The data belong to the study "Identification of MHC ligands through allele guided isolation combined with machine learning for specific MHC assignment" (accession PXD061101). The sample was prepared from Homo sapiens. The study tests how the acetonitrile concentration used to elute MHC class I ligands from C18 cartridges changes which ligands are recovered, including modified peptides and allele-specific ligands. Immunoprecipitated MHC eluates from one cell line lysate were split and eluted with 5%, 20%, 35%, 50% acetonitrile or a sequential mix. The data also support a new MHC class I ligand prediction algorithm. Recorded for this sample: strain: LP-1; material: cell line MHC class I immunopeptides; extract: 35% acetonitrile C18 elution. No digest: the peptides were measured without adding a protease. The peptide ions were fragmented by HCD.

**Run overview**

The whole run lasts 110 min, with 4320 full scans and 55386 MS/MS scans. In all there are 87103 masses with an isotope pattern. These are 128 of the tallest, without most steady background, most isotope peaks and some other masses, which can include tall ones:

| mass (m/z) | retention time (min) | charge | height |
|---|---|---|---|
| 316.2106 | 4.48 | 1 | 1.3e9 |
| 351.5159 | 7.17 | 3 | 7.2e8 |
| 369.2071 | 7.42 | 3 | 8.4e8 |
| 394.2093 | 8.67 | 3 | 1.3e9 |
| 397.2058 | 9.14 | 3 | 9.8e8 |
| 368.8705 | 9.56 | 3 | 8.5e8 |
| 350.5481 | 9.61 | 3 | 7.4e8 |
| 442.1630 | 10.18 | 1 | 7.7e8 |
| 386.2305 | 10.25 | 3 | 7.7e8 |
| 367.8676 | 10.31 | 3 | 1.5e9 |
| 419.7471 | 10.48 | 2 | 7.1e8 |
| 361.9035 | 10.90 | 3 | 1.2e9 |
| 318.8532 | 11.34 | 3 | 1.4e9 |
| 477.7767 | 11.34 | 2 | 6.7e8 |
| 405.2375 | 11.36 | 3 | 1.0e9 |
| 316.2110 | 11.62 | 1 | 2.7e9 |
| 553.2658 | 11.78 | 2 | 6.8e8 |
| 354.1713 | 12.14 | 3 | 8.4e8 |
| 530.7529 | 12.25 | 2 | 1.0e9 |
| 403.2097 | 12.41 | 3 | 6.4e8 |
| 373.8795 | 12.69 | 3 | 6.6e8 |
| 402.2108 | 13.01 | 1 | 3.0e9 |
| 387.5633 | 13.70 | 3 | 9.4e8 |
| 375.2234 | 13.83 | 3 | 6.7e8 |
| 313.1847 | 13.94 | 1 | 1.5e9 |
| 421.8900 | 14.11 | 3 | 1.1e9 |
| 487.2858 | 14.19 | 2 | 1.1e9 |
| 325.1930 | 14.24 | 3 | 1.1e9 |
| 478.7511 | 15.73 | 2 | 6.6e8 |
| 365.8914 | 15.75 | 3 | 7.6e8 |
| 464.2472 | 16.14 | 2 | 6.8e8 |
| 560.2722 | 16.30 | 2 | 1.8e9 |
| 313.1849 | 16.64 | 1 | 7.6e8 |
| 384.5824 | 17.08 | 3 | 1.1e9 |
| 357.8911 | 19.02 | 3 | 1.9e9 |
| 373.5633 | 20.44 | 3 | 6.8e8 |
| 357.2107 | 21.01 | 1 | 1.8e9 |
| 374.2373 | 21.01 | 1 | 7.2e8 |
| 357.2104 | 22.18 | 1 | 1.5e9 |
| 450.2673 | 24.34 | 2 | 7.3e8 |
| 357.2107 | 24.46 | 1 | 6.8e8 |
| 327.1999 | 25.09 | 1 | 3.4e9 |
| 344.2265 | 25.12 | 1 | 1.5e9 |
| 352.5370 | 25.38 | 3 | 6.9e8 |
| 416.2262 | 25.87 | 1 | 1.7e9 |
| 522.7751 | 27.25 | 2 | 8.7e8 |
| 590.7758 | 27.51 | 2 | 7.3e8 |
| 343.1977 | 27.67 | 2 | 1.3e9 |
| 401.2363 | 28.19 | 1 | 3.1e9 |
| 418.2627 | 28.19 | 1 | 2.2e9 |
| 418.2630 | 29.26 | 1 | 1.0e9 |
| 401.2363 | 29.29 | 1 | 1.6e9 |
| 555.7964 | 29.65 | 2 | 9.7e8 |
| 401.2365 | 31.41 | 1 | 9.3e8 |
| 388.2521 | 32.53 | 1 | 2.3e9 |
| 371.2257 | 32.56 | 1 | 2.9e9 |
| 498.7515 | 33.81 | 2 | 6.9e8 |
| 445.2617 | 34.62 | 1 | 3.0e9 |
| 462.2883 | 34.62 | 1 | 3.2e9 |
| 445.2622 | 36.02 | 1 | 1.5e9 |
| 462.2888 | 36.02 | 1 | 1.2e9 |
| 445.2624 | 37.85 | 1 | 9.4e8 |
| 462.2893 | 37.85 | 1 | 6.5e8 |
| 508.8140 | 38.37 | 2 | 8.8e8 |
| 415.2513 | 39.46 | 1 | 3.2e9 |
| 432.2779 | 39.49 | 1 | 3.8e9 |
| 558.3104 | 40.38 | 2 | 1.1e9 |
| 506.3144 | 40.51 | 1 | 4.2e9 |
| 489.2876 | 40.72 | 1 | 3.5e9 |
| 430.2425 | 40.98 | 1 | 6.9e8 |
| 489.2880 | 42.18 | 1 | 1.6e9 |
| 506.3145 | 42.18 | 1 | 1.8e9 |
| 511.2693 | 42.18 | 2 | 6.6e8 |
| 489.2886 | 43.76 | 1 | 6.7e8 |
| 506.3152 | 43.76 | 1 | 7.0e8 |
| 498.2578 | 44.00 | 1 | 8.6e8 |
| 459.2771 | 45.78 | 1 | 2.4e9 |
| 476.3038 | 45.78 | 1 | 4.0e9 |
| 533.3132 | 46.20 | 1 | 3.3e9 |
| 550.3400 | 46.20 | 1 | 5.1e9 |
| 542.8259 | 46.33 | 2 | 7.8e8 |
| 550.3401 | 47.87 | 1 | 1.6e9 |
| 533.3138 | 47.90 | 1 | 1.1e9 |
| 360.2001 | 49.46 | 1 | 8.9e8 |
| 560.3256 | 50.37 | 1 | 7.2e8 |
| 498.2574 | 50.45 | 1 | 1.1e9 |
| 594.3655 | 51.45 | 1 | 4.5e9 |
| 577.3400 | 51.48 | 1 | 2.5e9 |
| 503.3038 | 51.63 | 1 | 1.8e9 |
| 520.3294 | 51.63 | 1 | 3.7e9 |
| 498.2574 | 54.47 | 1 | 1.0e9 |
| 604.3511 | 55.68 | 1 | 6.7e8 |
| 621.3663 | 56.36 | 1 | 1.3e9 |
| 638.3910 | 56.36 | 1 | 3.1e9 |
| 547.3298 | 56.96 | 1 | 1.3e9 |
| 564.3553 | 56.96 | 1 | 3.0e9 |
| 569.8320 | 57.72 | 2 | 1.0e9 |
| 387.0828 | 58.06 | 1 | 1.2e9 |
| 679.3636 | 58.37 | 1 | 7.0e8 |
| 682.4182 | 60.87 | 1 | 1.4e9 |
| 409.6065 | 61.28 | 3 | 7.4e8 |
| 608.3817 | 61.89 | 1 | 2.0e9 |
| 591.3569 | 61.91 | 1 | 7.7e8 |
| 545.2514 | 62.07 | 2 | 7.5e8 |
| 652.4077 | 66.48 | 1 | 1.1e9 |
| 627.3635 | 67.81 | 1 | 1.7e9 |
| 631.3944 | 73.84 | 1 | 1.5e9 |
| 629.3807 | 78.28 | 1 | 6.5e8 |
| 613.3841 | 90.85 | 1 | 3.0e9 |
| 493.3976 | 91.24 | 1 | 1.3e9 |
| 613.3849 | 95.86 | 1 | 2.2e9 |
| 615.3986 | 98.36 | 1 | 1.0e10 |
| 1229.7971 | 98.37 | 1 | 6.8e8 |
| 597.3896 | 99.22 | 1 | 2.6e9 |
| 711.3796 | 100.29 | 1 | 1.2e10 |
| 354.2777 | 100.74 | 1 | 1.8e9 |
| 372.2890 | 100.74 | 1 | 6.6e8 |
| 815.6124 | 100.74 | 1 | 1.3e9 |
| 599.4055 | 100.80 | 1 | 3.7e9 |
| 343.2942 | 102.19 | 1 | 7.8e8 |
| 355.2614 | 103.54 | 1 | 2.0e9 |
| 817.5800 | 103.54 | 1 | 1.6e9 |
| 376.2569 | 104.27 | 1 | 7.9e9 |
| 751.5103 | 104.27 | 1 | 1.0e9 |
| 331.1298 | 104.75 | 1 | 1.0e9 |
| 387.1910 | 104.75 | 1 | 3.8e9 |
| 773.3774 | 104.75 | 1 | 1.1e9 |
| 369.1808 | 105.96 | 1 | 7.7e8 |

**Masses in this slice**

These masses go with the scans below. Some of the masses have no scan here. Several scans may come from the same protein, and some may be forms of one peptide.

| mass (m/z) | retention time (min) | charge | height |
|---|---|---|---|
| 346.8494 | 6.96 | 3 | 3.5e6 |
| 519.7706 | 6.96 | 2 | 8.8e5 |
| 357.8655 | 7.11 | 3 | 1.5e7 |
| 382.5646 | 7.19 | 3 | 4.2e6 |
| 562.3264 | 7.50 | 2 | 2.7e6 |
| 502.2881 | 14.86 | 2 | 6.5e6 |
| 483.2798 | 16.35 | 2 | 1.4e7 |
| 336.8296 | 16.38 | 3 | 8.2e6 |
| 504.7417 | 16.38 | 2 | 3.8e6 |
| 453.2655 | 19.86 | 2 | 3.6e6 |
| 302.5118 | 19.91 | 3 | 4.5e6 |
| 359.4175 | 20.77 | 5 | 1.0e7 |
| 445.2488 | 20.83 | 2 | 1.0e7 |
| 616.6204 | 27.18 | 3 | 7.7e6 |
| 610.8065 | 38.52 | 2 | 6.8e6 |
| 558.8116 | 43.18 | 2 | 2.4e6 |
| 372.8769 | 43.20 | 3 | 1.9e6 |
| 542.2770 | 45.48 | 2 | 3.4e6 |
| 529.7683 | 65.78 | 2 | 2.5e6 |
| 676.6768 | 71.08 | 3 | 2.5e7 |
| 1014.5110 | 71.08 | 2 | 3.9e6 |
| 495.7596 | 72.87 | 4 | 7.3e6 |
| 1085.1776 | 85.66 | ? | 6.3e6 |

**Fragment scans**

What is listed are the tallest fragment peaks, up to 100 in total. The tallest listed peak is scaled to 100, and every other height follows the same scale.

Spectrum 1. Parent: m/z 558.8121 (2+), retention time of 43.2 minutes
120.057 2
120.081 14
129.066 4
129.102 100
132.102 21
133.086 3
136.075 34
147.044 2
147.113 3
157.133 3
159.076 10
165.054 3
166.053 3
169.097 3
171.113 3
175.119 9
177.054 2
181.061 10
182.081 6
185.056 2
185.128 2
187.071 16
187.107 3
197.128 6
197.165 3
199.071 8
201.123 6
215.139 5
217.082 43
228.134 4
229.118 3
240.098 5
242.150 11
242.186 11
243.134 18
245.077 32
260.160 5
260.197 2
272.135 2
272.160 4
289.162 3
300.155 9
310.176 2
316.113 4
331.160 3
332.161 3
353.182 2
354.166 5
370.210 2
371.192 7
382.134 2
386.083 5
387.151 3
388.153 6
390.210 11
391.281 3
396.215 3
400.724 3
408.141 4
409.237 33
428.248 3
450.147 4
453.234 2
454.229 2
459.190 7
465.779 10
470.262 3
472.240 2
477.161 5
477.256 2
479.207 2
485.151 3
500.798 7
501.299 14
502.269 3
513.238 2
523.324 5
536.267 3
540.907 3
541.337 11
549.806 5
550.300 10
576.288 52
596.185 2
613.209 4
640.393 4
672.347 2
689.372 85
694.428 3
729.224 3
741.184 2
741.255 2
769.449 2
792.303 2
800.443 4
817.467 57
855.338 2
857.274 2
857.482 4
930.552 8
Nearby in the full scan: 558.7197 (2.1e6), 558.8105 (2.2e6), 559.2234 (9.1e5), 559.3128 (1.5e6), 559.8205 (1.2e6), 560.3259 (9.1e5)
Ions assigned: 175.119 (y1), 289.162 (y2), 390.210 (y3), 576.288 (y4), 689.372 (y5), 817.467 (y6), 409.237 (y6++), 930.552 (y7), 465.779 (y7++), 501.299 (y8++), 187.071 (b2), 300.155 (b3), 428.248 (b4), 541.337 (b5), 272.135 (y2-NH3), 672.347 (y5-NH3), 800.443 (y6-NH3), 400.724 (y6-NH3++), 523.324 (b5-H2O), 159.076 (a2), 272.160 (a3), 549.806 (p-H2O++), 550.300 (p-NH3++), 157.133 (internal AI-CO), 185.128 (internal AI), 242.186 (internal IK)
Proposed peptides:
  DAIKLWTNR - 0.99
Protein: Proline-rich protein 11 (PRR11, Q96HE9)

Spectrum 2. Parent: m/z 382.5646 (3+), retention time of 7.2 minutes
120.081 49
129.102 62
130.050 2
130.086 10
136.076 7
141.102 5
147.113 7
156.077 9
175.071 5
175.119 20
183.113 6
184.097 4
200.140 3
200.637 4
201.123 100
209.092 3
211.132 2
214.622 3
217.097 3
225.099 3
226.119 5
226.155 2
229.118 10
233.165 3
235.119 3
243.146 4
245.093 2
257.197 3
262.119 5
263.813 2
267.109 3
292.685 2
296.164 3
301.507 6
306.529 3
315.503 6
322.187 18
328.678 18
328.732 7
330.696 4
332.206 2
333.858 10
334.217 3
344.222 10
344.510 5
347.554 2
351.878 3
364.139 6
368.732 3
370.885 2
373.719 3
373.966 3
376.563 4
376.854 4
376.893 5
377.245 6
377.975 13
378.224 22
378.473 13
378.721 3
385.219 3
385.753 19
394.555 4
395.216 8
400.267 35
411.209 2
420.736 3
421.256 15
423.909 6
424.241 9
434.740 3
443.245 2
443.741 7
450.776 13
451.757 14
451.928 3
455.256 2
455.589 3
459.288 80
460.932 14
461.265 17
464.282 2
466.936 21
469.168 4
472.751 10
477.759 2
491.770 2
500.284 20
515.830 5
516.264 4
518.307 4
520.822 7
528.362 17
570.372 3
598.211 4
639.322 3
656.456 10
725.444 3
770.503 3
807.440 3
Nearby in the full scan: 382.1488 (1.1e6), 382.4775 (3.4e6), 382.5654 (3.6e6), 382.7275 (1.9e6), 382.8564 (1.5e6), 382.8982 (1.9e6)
Ions assigned: 175.119 (y1), 400.267 (y3), 200.637 (y3++), 528.362 (y4), 656.456 (y5), 328.732 (y5++), 770.503 (y6), 385.753 (y6++), 459.288 (y7++), 306.529 (y7+++), 515.830 (y8++), 344.222 (y8+++), 229.118 (b2), 450.776 (y7-NH3++), 201.123 (a2), 376.563 (p-H2O+++), 376.893 (p-NH3+++), 226.155 (internal KP), 243.146 (internal NK), 257.197 (internal KK), 262.119 (internal FN), 518.307 (internal FNKK), 120.081 (imm. F)
Proposed peptides:
  DLFNKKPKR - 0.99
Protein: Brefeldin A-inhibited guanine nucleotide-exchange protein 1 (ARFGEF1, Q9Y6D6)

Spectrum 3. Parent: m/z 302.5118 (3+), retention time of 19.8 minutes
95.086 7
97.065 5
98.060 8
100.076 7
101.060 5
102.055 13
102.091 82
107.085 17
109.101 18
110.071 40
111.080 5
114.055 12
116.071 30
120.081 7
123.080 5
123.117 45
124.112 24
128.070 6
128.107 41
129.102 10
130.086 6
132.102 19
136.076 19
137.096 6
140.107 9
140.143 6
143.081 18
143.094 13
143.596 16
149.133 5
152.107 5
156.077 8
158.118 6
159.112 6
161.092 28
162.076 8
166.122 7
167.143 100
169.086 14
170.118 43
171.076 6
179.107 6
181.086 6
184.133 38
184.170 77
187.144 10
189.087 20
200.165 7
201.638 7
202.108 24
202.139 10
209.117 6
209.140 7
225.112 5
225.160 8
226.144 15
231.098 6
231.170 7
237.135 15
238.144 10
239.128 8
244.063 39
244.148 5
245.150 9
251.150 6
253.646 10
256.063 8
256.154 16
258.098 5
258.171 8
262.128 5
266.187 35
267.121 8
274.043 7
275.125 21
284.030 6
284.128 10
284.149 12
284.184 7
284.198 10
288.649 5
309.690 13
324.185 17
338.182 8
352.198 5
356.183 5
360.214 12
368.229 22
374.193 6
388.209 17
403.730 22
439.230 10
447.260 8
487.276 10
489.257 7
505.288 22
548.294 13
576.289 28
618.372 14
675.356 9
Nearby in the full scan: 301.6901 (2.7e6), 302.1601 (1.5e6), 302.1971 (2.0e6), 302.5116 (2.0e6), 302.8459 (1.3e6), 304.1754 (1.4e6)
Ions assigned: 132.102 (y1), 231.170 (y2), 368.229 (y3), 505.288 (y4), 618.372 (y5), 309.690 (y5++), 360.214 (y6++), 403.730 (y7++), 675.356 (b6), 338.182 (b6++), 487.276 (y4-H2O), 159.112 (a2), 110.071 (imm. H)
Proposed peptides:
  VSTLHHVL - 0.90
Protein: Pyridoxal kinase (PDXK, O00764)

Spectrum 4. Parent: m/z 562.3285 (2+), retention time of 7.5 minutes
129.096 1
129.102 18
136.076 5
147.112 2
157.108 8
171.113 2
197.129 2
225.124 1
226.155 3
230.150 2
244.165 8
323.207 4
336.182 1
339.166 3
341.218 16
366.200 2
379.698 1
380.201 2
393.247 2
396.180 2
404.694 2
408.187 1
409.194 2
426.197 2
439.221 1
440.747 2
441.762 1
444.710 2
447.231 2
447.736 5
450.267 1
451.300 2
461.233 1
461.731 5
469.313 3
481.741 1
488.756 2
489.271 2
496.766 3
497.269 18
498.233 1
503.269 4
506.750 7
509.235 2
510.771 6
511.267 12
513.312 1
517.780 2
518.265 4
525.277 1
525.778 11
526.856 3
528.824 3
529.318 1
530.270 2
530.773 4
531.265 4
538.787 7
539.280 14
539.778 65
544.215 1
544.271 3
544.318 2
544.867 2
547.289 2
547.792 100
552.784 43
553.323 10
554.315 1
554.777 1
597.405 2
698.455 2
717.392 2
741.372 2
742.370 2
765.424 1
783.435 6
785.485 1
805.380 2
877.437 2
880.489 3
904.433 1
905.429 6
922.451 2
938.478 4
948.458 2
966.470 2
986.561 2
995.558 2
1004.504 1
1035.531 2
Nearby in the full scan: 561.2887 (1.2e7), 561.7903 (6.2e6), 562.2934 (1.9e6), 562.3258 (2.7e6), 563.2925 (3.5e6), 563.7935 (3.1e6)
Ions assigned: 147.112 (y1), 244.165 (y2), 341.218 (y3), 469.313 (y4), 597.405 (y5), 698.455 (y6), 785.485 (y7), 393.247 (y7++), 450.267 (y8++), 225.124 (b2), 339.166 (b3), 426.197 (b4), 783.435 (b7), 880.489 (b8), 440.747 (b8++), 489.271 (b9++), 129.102 (y1-H2O), 226.155 (y2-H2O), 323.207 (y3-H2O), 451.300 (y4-H2O), 408.187 (b4-H2O), 509.235 (b5-H2O), 765.424 (b7-H2O), 197.129 (a2), 553.323 (p-H2O++)
Proposed peptides:
  (pyro)-QLNSTKKPPK - 0.90
Protein: Bromodomain-containing protein 2 (BRD2, P25440)

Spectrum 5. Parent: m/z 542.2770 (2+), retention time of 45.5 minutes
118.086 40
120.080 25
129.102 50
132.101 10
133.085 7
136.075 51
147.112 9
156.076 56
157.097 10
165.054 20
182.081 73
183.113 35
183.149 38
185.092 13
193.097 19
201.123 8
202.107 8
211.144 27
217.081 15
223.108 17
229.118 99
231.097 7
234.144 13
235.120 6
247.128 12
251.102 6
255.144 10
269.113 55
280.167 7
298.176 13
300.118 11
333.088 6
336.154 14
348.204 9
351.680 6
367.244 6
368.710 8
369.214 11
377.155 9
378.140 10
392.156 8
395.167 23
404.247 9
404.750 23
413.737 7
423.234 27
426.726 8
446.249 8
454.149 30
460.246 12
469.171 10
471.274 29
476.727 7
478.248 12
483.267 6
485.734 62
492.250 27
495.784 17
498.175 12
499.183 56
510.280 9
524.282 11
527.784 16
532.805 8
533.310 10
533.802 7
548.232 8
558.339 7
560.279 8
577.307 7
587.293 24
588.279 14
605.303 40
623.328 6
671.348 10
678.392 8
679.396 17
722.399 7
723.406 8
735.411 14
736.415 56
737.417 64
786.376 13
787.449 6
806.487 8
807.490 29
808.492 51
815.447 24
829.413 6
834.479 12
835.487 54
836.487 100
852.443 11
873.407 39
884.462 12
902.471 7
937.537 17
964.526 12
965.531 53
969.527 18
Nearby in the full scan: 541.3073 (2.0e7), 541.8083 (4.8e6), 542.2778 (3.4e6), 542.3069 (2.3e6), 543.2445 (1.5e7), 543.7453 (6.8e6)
Ions assigned: 156.076 (y1), 255.144 (y2), 423.234 (y4), 524.282 (y5), 671.348 (y6), 786.376 (y7), 873.407 (y8), 485.734 (y9++), 211.144 (b2), 298.176 (b3), 829.413 (b8), 476.727 (y9-H2O++), 280.167 (b3-H2O), 183.149 (a2), 120.080 (imm. F)
Proposed peptides:
  LPSDFTPAVH - 0.99
Protein: Hemoglobin subunit alpha (HBA, P01966, Bos taurus) (or a close relative), a common contaminant

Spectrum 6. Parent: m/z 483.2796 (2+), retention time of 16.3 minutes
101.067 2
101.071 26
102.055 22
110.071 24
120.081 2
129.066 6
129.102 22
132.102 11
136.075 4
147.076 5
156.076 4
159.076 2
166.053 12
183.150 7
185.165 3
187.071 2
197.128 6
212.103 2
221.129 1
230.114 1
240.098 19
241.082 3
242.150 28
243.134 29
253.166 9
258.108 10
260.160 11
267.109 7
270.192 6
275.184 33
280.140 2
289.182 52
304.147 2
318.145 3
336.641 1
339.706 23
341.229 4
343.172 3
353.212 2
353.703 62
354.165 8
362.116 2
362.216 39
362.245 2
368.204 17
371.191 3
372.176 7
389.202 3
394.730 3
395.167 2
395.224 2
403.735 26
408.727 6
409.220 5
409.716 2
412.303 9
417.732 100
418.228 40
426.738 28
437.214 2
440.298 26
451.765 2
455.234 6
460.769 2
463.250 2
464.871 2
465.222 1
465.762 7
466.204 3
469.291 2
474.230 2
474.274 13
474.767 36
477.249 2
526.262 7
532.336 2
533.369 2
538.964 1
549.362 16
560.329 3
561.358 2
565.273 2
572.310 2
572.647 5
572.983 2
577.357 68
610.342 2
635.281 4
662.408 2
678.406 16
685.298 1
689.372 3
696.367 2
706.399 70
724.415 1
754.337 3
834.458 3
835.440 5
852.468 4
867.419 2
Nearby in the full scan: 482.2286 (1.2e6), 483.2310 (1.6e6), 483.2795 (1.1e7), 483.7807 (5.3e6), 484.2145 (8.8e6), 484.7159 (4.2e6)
Ions assigned: 132.102 (y1), 260.160 (y2), 389.202 (y3), 526.262 (y4), 696.367 (y6), 852.468 (y7), 426.738 (y7++), 270.192 (b2), 341.229 (b3), 440.298 (b4), 577.357 (b5), 289.182 (b5++), 706.399 (b6), 353.703 (b6++), 834.458 (b7), 417.732 (b7++), 242.150 (y2-H2O), 243.134 (y2-NH3), 371.191 (y3-H2O), 372.176 (y3-NH3), 835.440 (y7-NH3), 418.228 (y7-NH3++), 253.166 (b2-NH3), 560.329 (b5-NH3), 689.372 (b6-NH3), 408.727 (b7-H2O++), 409.220 (b7-NH3++), 412.303 (a4), 549.362 (a5), 678.406 (a6), 474.274 (p-H2O++), 474.767 (p-NH3++), 230.114 (internal EQ-CO), 240.098 (internal EQ-H2O), 258.108 (internal EQ), 267.109 (internal HE), 395.167 (internal HEQ), 437.214 (internal AVHE), 101.071 (imm. Q), 102.055 (imm. E), 110.071 (imm. H)
Proposed peptides:
  LRAVHEQL - 0.99
Protein: Bromodomain-containing protein 2 (BRD2, P25440)

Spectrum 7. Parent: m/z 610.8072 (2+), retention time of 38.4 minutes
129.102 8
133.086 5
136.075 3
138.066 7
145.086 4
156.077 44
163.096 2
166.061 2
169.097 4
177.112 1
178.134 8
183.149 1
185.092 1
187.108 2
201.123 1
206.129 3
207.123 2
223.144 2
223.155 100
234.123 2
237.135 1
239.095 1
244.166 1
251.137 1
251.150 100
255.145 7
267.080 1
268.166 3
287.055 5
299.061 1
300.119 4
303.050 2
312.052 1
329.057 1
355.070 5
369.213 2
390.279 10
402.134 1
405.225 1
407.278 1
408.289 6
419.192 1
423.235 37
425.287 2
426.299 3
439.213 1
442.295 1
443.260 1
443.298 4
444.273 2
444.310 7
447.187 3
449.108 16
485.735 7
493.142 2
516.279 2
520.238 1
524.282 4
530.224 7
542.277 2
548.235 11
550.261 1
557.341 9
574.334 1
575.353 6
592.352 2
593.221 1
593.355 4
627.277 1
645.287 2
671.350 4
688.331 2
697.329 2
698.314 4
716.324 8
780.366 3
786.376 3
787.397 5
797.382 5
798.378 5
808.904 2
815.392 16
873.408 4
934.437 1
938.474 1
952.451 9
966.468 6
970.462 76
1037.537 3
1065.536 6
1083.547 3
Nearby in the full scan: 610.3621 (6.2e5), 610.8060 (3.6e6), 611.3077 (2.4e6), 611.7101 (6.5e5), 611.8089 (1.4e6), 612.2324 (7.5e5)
Against scan 5, the neutral mass is about 137.06 Da heavier. Recurring here: that scan's y1, y2, y4, y5, y6, y7, y8 and y9++. Moved by the same mass: that scan's b8 to 966.468 (b9 here).
Ions assigned: 156.077 (y1), 255.145 (y2), 423.235 (y4), 524.282 (y5), 671.350 (y6), 786.376 (y7), 873.408 (y8), 970.462 (y9), 485.735 (y9++), 1083.547 (y10), 542.277 (y10++), 251.150 (b2), 550.261 (b5), 697.329 (b6), 798.378 (b7), 966.468 (b9), 1065.536 (b10), 138.066 (y1-H2O), 237.135 (y2-H2O), 405.225 (y4-H2O), 952.451 (y9-H2O), 780.366 (b7-H2O), 439.213 (b8-H2O++), 223.155 (a2), 938.474 (a9), 1037.537 (a10), 169.097 (internal PA), 185.092 (internal PS), 268.166 (internal PAV), 300.119 (internal PSD), 369.213 (internal TPAV), 447.187 (internal PSDF), 548.235 (internal PSDFT), 645.287 (internal PSDFTP)
Proposed peptides:
  HLPSDFTPAVH - 0.99
Protein: Hemoglobin subunit alpha (HBA, P01966, Bos taurus) (or a close relative), a common contaminant

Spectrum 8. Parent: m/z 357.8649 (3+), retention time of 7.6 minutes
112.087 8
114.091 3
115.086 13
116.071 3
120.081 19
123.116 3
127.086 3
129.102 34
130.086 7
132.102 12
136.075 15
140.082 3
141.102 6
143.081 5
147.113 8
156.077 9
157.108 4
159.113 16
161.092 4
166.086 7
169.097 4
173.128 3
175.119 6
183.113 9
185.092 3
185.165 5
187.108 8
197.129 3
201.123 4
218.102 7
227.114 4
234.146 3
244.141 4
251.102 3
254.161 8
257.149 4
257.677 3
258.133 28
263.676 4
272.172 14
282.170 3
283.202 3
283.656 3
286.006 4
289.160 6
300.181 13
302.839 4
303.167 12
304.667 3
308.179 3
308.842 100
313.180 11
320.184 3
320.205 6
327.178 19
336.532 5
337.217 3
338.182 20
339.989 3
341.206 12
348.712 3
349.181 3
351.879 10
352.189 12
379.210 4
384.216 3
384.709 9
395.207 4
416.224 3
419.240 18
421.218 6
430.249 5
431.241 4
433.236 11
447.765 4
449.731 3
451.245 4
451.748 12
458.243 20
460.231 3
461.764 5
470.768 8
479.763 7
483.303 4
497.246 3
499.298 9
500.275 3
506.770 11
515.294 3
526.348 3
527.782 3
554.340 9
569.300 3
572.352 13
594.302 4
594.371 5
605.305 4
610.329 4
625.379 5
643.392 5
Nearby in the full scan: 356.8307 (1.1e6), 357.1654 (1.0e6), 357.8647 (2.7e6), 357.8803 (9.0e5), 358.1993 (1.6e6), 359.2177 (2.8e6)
Ions assigned: 166.086 (y1), 419.240 (y3), 605.305 (y5), 458.243 (y8++), 254.161 (b2), 234.146 (b4++), 327.178 (b6++), 449.731 (y8-NH3++), 352.189 (p-NH3+++), 112.087 (imm. R-NH3), 120.081 (imm. F)
Proposed peptides:
  RPGRGEPRF - 0.90
Protein: HLA class I histocompatibility antigen, B alpha chain (HLA-B, P01889) (or a close relative)

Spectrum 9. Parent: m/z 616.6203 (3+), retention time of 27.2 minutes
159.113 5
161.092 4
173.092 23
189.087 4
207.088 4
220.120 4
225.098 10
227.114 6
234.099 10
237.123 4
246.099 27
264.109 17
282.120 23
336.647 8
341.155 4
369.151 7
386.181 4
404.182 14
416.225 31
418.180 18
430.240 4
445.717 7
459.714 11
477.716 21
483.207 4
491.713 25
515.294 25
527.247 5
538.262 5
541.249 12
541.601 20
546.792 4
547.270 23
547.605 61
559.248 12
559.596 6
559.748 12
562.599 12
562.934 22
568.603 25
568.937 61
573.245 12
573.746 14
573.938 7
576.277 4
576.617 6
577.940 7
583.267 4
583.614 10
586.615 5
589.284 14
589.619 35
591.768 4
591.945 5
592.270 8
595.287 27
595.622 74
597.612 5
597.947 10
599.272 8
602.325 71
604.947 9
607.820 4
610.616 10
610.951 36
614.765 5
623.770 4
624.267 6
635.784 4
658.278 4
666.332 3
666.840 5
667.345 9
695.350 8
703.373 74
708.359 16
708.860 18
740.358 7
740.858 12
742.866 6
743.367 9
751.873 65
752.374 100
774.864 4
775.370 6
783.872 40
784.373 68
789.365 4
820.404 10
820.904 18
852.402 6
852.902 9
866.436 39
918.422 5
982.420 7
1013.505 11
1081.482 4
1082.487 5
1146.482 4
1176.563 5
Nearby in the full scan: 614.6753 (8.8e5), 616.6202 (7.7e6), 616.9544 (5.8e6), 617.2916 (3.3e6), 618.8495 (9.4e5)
Ions assigned: 173.092 (y2), 416.225 (y4), 515.294 (y5), 602.325 (y6), 703.373 (y7), 866.436 (y8), 1013.505 (y9), 1176.563 (y10), 666.840 (y11++), 740.358 (y12++), 783.872 (y13++), 852.402 (y14++), 568.603 (y14+++), 597.612 (y15+++), 282.120 (b3), 369.151 (b4), 336.647 (b6++), 418.180 (b7++), 982.420 (b8), 491.713 (b8++), 573.245 (b9++), 623.770 (b10++), 708.359 (y12-CH4SO++), 751.873 (y13-CH4SO++), 774.864 (y13-H2O++), 820.404 (y14-CH4SO++), 264.109 (b3-H2O), 918.422 (b8-CH4SO), 1081.482 (b9-CH4SO), 614.765 (b10-H2O++), 658.278 (b11-H2O++), 341.155 (a4), 595.287 (p-CH4SO+++), 610.616 (p-H2O+++), 610.951 (p-NH3+++), 430.240 (internal SVSR), 573.746 (b9++ 13C), 597.947 (y15+++ 13C), 624.267 (b10++ 13C), 708.860 (y12-CH4SO++ 13C), 752.374 (y13-CH4SO++ 13C), 775.370 (y13-H2O++ 13C), 784.373 (y13++ 13C), 820.904 (y14-CH4SO++ 13C), 852.902 (y14++ 13C), 1082.487 (b9-CH4SO 13C)
Proposed peptides:
  GSHSM(ox)RYFYTSVSRPG - 0.99
Protein: HLA class I histocompatibility antigen, B alpha chain (HLA-B, P01889)

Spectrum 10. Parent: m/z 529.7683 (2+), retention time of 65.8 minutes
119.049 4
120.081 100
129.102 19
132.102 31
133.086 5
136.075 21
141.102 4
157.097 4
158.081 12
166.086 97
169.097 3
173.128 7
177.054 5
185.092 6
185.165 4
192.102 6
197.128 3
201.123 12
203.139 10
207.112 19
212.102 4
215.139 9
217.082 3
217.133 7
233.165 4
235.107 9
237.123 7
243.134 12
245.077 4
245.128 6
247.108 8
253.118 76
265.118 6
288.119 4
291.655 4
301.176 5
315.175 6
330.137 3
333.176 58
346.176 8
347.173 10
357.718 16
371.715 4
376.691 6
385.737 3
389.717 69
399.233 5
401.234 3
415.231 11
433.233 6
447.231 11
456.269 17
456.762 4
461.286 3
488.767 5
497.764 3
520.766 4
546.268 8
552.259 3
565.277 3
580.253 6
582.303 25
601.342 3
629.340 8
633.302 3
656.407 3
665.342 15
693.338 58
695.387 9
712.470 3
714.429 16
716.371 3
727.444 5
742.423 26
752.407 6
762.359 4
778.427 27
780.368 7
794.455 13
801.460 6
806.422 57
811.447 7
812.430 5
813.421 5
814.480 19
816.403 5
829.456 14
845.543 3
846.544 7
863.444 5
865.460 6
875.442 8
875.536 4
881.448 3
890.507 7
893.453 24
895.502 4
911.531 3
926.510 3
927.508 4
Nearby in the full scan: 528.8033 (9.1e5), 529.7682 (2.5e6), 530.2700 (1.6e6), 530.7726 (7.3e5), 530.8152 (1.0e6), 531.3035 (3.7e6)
Ions assigned: 166.086 (y1), 253.118 (y2), 816.403 (y6), 243.134 (b2), 399.233 (b3), 546.268 (b4), 693.338 (b5), 347.173 (b5++), 806.422 (b6), 893.453 (b7), 447.231 (b7++), 235.107 (y2-H2O), 752.407 (y6-CH4SO), 881.448 (y7-CH4SO), 629.340 (b5-CH4SO), 742.423 (b6-CH4SO), 829.456 (b7-CH4SO), 875.442 (b7-H2O), 215.139 (a2), 665.342 (a5), 778.427 (a6), 865.460 (a7), 520.766 (p-H2O++), 580.253 (internal ERM(ox)F), 120.081 (imm. F)
Proposed peptides:
  LERM(ox)FLSF - 0.99
Protein: Hemoglobin subunit alpha (HBA, P01966, Bos taurus) (or a close relative), a common contaminant

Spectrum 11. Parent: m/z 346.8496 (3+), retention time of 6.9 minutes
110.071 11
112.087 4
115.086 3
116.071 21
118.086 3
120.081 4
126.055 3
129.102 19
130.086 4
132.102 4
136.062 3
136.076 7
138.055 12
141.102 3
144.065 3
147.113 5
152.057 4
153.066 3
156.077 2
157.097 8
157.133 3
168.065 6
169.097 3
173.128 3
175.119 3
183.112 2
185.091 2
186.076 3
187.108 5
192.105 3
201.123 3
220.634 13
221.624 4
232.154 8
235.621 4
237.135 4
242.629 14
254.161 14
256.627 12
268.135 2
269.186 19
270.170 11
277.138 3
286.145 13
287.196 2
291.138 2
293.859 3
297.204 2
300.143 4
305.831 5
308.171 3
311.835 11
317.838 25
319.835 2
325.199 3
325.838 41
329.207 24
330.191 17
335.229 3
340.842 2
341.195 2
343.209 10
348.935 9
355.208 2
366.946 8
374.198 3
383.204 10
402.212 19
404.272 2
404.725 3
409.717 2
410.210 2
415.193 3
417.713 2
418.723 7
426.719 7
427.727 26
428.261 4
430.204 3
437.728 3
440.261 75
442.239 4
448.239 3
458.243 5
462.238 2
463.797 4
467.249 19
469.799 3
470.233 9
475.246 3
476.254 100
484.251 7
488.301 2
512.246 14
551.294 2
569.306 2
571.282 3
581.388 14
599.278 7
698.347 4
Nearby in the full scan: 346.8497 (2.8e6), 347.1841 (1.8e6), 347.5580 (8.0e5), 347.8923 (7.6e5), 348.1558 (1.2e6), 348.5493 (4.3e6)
Ions assigned: 116.071 (y1), 187.108 (y2), 343.209 (y3), 440.261 (y4), 220.634 (y4++), 569.306 (y5), 698.347 (y6), 427.727 (y7++), 476.254 (y8++), 317.838 (y8+++), 185.091 (b2), 341.195 (b3), 470.233 (b4), 235.621 (b4++), 599.278 (b5), 300.143 (b5++), 426.719 (b7++), 462.238 (b8++), 169.097 (y2-H2O), 325.199 (y3-H2O), 551.294 (y5-H2O), 418.723 (y7-H2O++), 467.249 (y8-H2O++), 291.138 (b5-H2O++), 417.713 (b7-H2O++), 157.097 (a2), 442.239 (a4), 571.282 (a5), 340.842 (p-H2O+++), 383.204 (internal PRE), 415.193 (internal REE), 512.246 (internal PREE), 112.087 (imm. R-NH3)
Proposed peptides:
  SPREEPRAP - 0.99
Protein: HLA class I histocompatibility antigen, B alpha chain (HLA-B, P01889) (or a close relative)

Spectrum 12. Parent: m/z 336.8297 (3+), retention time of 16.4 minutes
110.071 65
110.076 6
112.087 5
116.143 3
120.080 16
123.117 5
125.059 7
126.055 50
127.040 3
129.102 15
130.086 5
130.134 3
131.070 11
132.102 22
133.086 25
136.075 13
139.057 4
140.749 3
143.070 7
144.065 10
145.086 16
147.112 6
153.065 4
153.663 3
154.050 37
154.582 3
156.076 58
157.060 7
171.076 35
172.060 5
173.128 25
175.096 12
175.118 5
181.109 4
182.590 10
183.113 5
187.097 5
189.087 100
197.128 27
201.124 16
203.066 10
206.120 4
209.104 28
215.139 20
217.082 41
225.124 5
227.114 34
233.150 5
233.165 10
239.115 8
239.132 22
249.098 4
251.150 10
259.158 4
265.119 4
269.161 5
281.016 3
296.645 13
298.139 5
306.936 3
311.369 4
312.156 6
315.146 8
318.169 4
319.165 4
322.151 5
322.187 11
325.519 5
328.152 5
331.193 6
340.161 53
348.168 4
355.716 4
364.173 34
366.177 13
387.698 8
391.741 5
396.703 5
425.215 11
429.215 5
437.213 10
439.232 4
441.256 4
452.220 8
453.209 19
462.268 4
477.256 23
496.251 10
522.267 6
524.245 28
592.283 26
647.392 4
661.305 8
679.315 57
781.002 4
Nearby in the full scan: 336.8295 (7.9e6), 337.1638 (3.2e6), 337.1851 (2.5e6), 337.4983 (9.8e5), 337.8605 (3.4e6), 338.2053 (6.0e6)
Ions assigned: 156.076 (y1), 227.114 (y2), 364.173 (y3), 182.590 (y3++), 477.256 (y4), 239.132 (y4++), 592.283 (y5), 296.645 (y5++), 679.315 (y6), 340.161 (y6++), 396.703 (y7++), 217.082 (b2), 209.104 (y2-H2O), 661.305 (y6-H2O), 387.698 (y7-H2O++), 452.220 (y8-H2O++), 312.156 (b3-H2O), 189.087 (a2), 173.128 (internal LS-CO), 183.113 (internal LS-H2O), 201.124 (internal LS), 203.066 (internal SD), 251.150 (internal LH), 322.187 (internal LHA), 366.177 (internal DLH), 437.213 (internal DLHA), 453.209 (internal SDLH), 110.071 (imm. H)
Proposed peptides:
  SELSDLHAH - 0.99
Protein: Hemoglobin subunit alpha (HBA, P01966, Bos taurus) (or a close relative), a common contaminant

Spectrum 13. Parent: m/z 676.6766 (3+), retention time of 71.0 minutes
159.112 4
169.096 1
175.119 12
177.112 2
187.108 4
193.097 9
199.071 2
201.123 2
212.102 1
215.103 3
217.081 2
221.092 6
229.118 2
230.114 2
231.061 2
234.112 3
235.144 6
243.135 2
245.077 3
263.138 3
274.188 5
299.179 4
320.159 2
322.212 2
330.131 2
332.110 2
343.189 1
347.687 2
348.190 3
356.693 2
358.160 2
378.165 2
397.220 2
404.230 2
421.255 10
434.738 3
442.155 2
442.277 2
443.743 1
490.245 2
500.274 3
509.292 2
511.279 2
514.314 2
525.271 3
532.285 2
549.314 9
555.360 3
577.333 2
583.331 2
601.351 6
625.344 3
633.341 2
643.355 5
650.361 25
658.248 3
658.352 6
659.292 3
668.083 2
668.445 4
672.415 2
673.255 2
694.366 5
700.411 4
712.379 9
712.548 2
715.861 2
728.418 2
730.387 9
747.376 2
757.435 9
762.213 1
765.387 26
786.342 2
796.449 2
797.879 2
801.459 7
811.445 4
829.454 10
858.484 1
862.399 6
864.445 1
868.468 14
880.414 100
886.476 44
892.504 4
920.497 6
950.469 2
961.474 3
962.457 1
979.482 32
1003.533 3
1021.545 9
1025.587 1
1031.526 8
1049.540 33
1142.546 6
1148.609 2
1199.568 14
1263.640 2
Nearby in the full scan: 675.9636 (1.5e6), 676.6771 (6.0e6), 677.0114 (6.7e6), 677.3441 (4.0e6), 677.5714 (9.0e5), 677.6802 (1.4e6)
Ions assigned: 175.119 (y1), 274.188 (y2), 421.255 (y3), 549.314 (y4), 650.361 (y5), 765.387 (y6), 880.414 (y7), 979.482 (y8), 490.245 (y8++), 1142.546 (y9), 1199.568 (y10), 643.355 (b5), 730.387 (b6), 829.454 (b7), 886.476 (b8), 443.743 (b8++), 1049.540 (b9), 525.271 (b9++), 1148.609 (b10), 1263.640 (b11), 404.230 (y3-NH3), 532.285 (y4-NH3), 747.376 (y6-H2O), 862.399 (y7-H2O), 961.474 (y8-H2O), 962.457 (y8-NH3), 625.344 (b5-H2O), 712.379 (b6-H2O), 356.693 (b6-H2O++), 811.445 (b7-H2O), 868.468 (b8-H2O), 434.738 (b8-H2O++), 1031.526 (b9-H2O), 801.459 (a7), 858.484 (a8), 1021.545 (a9), 159.112 (internal SV-CO), 169.096 (internal SV-H2O), 187.108 (internal SV), 193.097 (internal GY-CO), 199.071 (internal DT-H2O), 201.123 (internal IS), 212.102 (internal TQ-H2O), 215.103 (internal VD), 217.081 (internal DT), 221.092 (internal GY), 230.114 (internal TQ), 231.061 (internal DD), 235.144 (internal YV-CO), 263.138 (internal YV), 320.159 (internal VGY), 330.131 (internal VDD), 332.110 (internal DDT), 348.190 (internal FIS), 378.165 (internal YVD), 514.314 (internal PRFI), 700.411 (internal PRFISV)
Proposed peptides:
  EPRFISVGYVDDTQFVR - 0.99
Protein: HLA class I histocompatibility antigen, B alpha chain (HLA-B, P01889) (or a close relative)

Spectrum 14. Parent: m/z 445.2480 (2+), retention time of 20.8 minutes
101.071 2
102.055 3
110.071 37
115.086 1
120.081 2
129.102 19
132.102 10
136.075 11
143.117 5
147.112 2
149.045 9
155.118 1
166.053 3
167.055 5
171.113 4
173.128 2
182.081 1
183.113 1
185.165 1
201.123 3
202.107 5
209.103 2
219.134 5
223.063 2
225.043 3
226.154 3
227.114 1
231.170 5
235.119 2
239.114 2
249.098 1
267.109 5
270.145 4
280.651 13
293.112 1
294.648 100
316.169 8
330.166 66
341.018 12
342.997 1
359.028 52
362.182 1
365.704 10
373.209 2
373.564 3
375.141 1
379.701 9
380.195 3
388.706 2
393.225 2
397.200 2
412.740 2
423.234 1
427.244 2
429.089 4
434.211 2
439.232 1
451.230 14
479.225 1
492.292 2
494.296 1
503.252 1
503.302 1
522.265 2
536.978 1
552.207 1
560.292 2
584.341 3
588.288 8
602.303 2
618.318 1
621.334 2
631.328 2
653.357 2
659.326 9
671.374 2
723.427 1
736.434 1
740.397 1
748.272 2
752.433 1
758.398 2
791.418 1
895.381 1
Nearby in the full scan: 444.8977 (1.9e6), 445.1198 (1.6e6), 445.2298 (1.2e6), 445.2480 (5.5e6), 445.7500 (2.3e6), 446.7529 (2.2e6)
Ions assigned: 132.102 (y1), 231.170 (y2), 752.433 (y7), 267.109 (b2), 380.195 (b3), 451.230 (b4), 588.288 (b5), 294.648 (b5++), 659.326 (b6), 330.166 (b6++), 758.398 (b7), 379.701 (b7++), 249.098 (b2-H2O), 362.182 (b3-H2O), 239.114 (a2), 423.234 (a4), 560.292 (a5), 631.328 (a6), 143.117 (internal AV-CO), 171.113 (internal AV), 209.103 (internal AH), 393.225 (internal IAHA), 102.055 (imm. E), 110.071 (imm. H)
Proposed peptides:
  HEIAHAVL - 0.99
Protein: Metalloendopeptidase OMA1, mitochondrial (OMA1, Q96E52)

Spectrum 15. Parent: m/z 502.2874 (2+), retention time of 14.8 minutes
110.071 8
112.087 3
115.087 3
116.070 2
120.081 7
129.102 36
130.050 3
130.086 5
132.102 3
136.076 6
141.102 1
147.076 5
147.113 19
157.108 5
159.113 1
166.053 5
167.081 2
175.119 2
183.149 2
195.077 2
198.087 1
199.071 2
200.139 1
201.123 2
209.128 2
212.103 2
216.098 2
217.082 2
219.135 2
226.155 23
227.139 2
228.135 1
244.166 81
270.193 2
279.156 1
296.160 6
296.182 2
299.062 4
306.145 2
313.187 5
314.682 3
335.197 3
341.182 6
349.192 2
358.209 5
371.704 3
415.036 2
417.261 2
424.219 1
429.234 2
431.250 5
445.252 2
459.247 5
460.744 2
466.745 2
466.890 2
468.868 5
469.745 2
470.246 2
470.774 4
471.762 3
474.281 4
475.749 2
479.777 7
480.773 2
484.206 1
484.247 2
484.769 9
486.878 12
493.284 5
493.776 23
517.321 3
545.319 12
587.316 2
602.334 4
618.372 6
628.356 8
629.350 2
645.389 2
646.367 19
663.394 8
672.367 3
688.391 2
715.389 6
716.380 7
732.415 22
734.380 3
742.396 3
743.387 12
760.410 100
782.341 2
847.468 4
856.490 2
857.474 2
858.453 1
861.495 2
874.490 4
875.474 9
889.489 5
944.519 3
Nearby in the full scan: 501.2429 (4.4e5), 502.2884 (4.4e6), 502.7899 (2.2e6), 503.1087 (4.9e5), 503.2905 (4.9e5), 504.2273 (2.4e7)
Ions assigned: 147.113 (y1), 244.166 (y2), 358.209 (y3), 587.316 (y6), 734.380 (y7), 847.468 (y8), 270.193 (b2), 417.261 (b3), 474.281 (b4), 545.319 (b5), 646.367 (b6), 760.410 (b7), 429.234 (b8++), 129.102 (y1-H2O), 130.086 (y1-NH3), 226.155 (y2-H2O), 227.139 (y2-NH3), 341.182 (y3-NH3), 628.356 (b6-H2O), 314.682 (b6-H2O++), 742.396 (b7-H2O), 743.387 (b7-NH3), 371.704 (b7-H2O++), 517.321 (a5), 618.372 (a6), 732.415 (a7), 493.284 (p-H2O++), 493.776 (p-NH3++), 198.087 (internal TN-H2O), 212.103 (internal NP), 216.098 (internal TN), 112.087 (imm. R-NH3), 120.081 (imm. F)
Proposed peptides:
  RLFGATNPK - 0.99
Protein: N-alpha-acetyltransferase 15, NatA auxiliary subunit (NAA15, Q9BXJ9)

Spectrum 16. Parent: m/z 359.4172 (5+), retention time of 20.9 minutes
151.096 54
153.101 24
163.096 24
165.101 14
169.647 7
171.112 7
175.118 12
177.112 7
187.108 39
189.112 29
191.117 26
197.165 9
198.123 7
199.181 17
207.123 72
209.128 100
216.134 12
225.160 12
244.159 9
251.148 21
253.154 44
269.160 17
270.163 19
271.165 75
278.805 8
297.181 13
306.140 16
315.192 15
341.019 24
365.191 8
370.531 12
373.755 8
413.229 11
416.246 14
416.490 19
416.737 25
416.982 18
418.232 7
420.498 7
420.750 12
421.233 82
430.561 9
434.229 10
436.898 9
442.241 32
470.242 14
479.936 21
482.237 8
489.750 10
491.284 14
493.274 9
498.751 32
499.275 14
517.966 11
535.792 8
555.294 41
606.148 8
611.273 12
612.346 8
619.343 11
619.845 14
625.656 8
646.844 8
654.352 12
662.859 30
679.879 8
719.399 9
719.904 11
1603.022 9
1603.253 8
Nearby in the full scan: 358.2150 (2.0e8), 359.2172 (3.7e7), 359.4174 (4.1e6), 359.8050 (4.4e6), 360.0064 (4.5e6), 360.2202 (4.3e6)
Ions assigned: none
Proposed peptides: no reliable match

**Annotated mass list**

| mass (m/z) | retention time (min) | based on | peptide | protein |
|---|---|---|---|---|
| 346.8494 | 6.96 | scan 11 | SPREEPRAP | HLA-B (or a close relative) |
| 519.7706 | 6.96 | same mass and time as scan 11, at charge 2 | SPREEPRAP | HLA-B (or a close relative) |
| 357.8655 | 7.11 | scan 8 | RPGRGEPRF | HLA-B (or a close relative) |
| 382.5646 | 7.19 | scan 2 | DLFNKKPKR | ARFGEF1 |
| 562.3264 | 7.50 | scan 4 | (pyro)-QLNSTKKPPK | BRD2 |
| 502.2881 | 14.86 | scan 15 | RLFGATNPK | NAA15 |
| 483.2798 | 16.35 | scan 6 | LRAVHEQL | BRD2 |
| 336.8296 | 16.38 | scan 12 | SELSDLHAH | HBA of Bos taurus (or a close relative), a contaminant |
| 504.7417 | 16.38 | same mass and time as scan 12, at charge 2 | SELSDLHAH | HBA of Bos taurus (or a close relative), a contaminant |
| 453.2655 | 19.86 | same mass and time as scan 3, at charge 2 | VSTLHHVL | PDXK |
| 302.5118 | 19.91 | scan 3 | VSTLHHVL | PDXK |
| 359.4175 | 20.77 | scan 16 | unknown | - |
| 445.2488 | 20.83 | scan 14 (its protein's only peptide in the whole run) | HEIAHAVL | OMA1 (rests on one peptide) |
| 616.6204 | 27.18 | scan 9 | GSHSM(ox)RYFYTSVSRPG | HLA-B |
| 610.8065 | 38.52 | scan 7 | HLPSDFTPAVH | HBA of Bos taurus (or a close relative), a contaminant |
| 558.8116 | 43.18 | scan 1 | DAIKLWTNR | PRR11 |
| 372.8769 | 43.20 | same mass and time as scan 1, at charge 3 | DAIKLWTNR | PRR11 |
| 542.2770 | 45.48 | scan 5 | LPSDFTPAVH | HBA of Bos taurus (or a close relative), a contaminant |
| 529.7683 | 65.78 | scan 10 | LERM(ox)FLSF | HBA of Bos taurus (or a close relative), a contaminant |
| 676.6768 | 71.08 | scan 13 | EPRFISVGYVDDTQFVR | HLA-B (or a close relative) |
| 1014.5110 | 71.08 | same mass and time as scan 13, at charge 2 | EPRFISVGYVDDTQFVR | HLA-B (or a close relative) |
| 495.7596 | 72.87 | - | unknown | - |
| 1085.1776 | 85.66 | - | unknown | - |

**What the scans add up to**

- Scans 4 and 6: 2 peptides of Bromodomain-containing protein 2 (BRD2, P25440). These scans cover residues 527-534 and 746-755 of its 801 residues.
- Scans 5, 7, 10 and 12: 4 peptides of Hemoglobin subunit alpha (HBA, P01966, Bos taurus), a common contaminant. These scans cover residues 30-37, 82-90 and 113-123 of its 142 residues.
- Scans 8, 9, 11 and 13: 4 peptides of HLA class I histocompatibility antigen, B alpha chain (HLA-B, P01889). These scans cover residues 25-59 and 66-74 of its 362 residues. 3 of the peptides could also come from a close relative.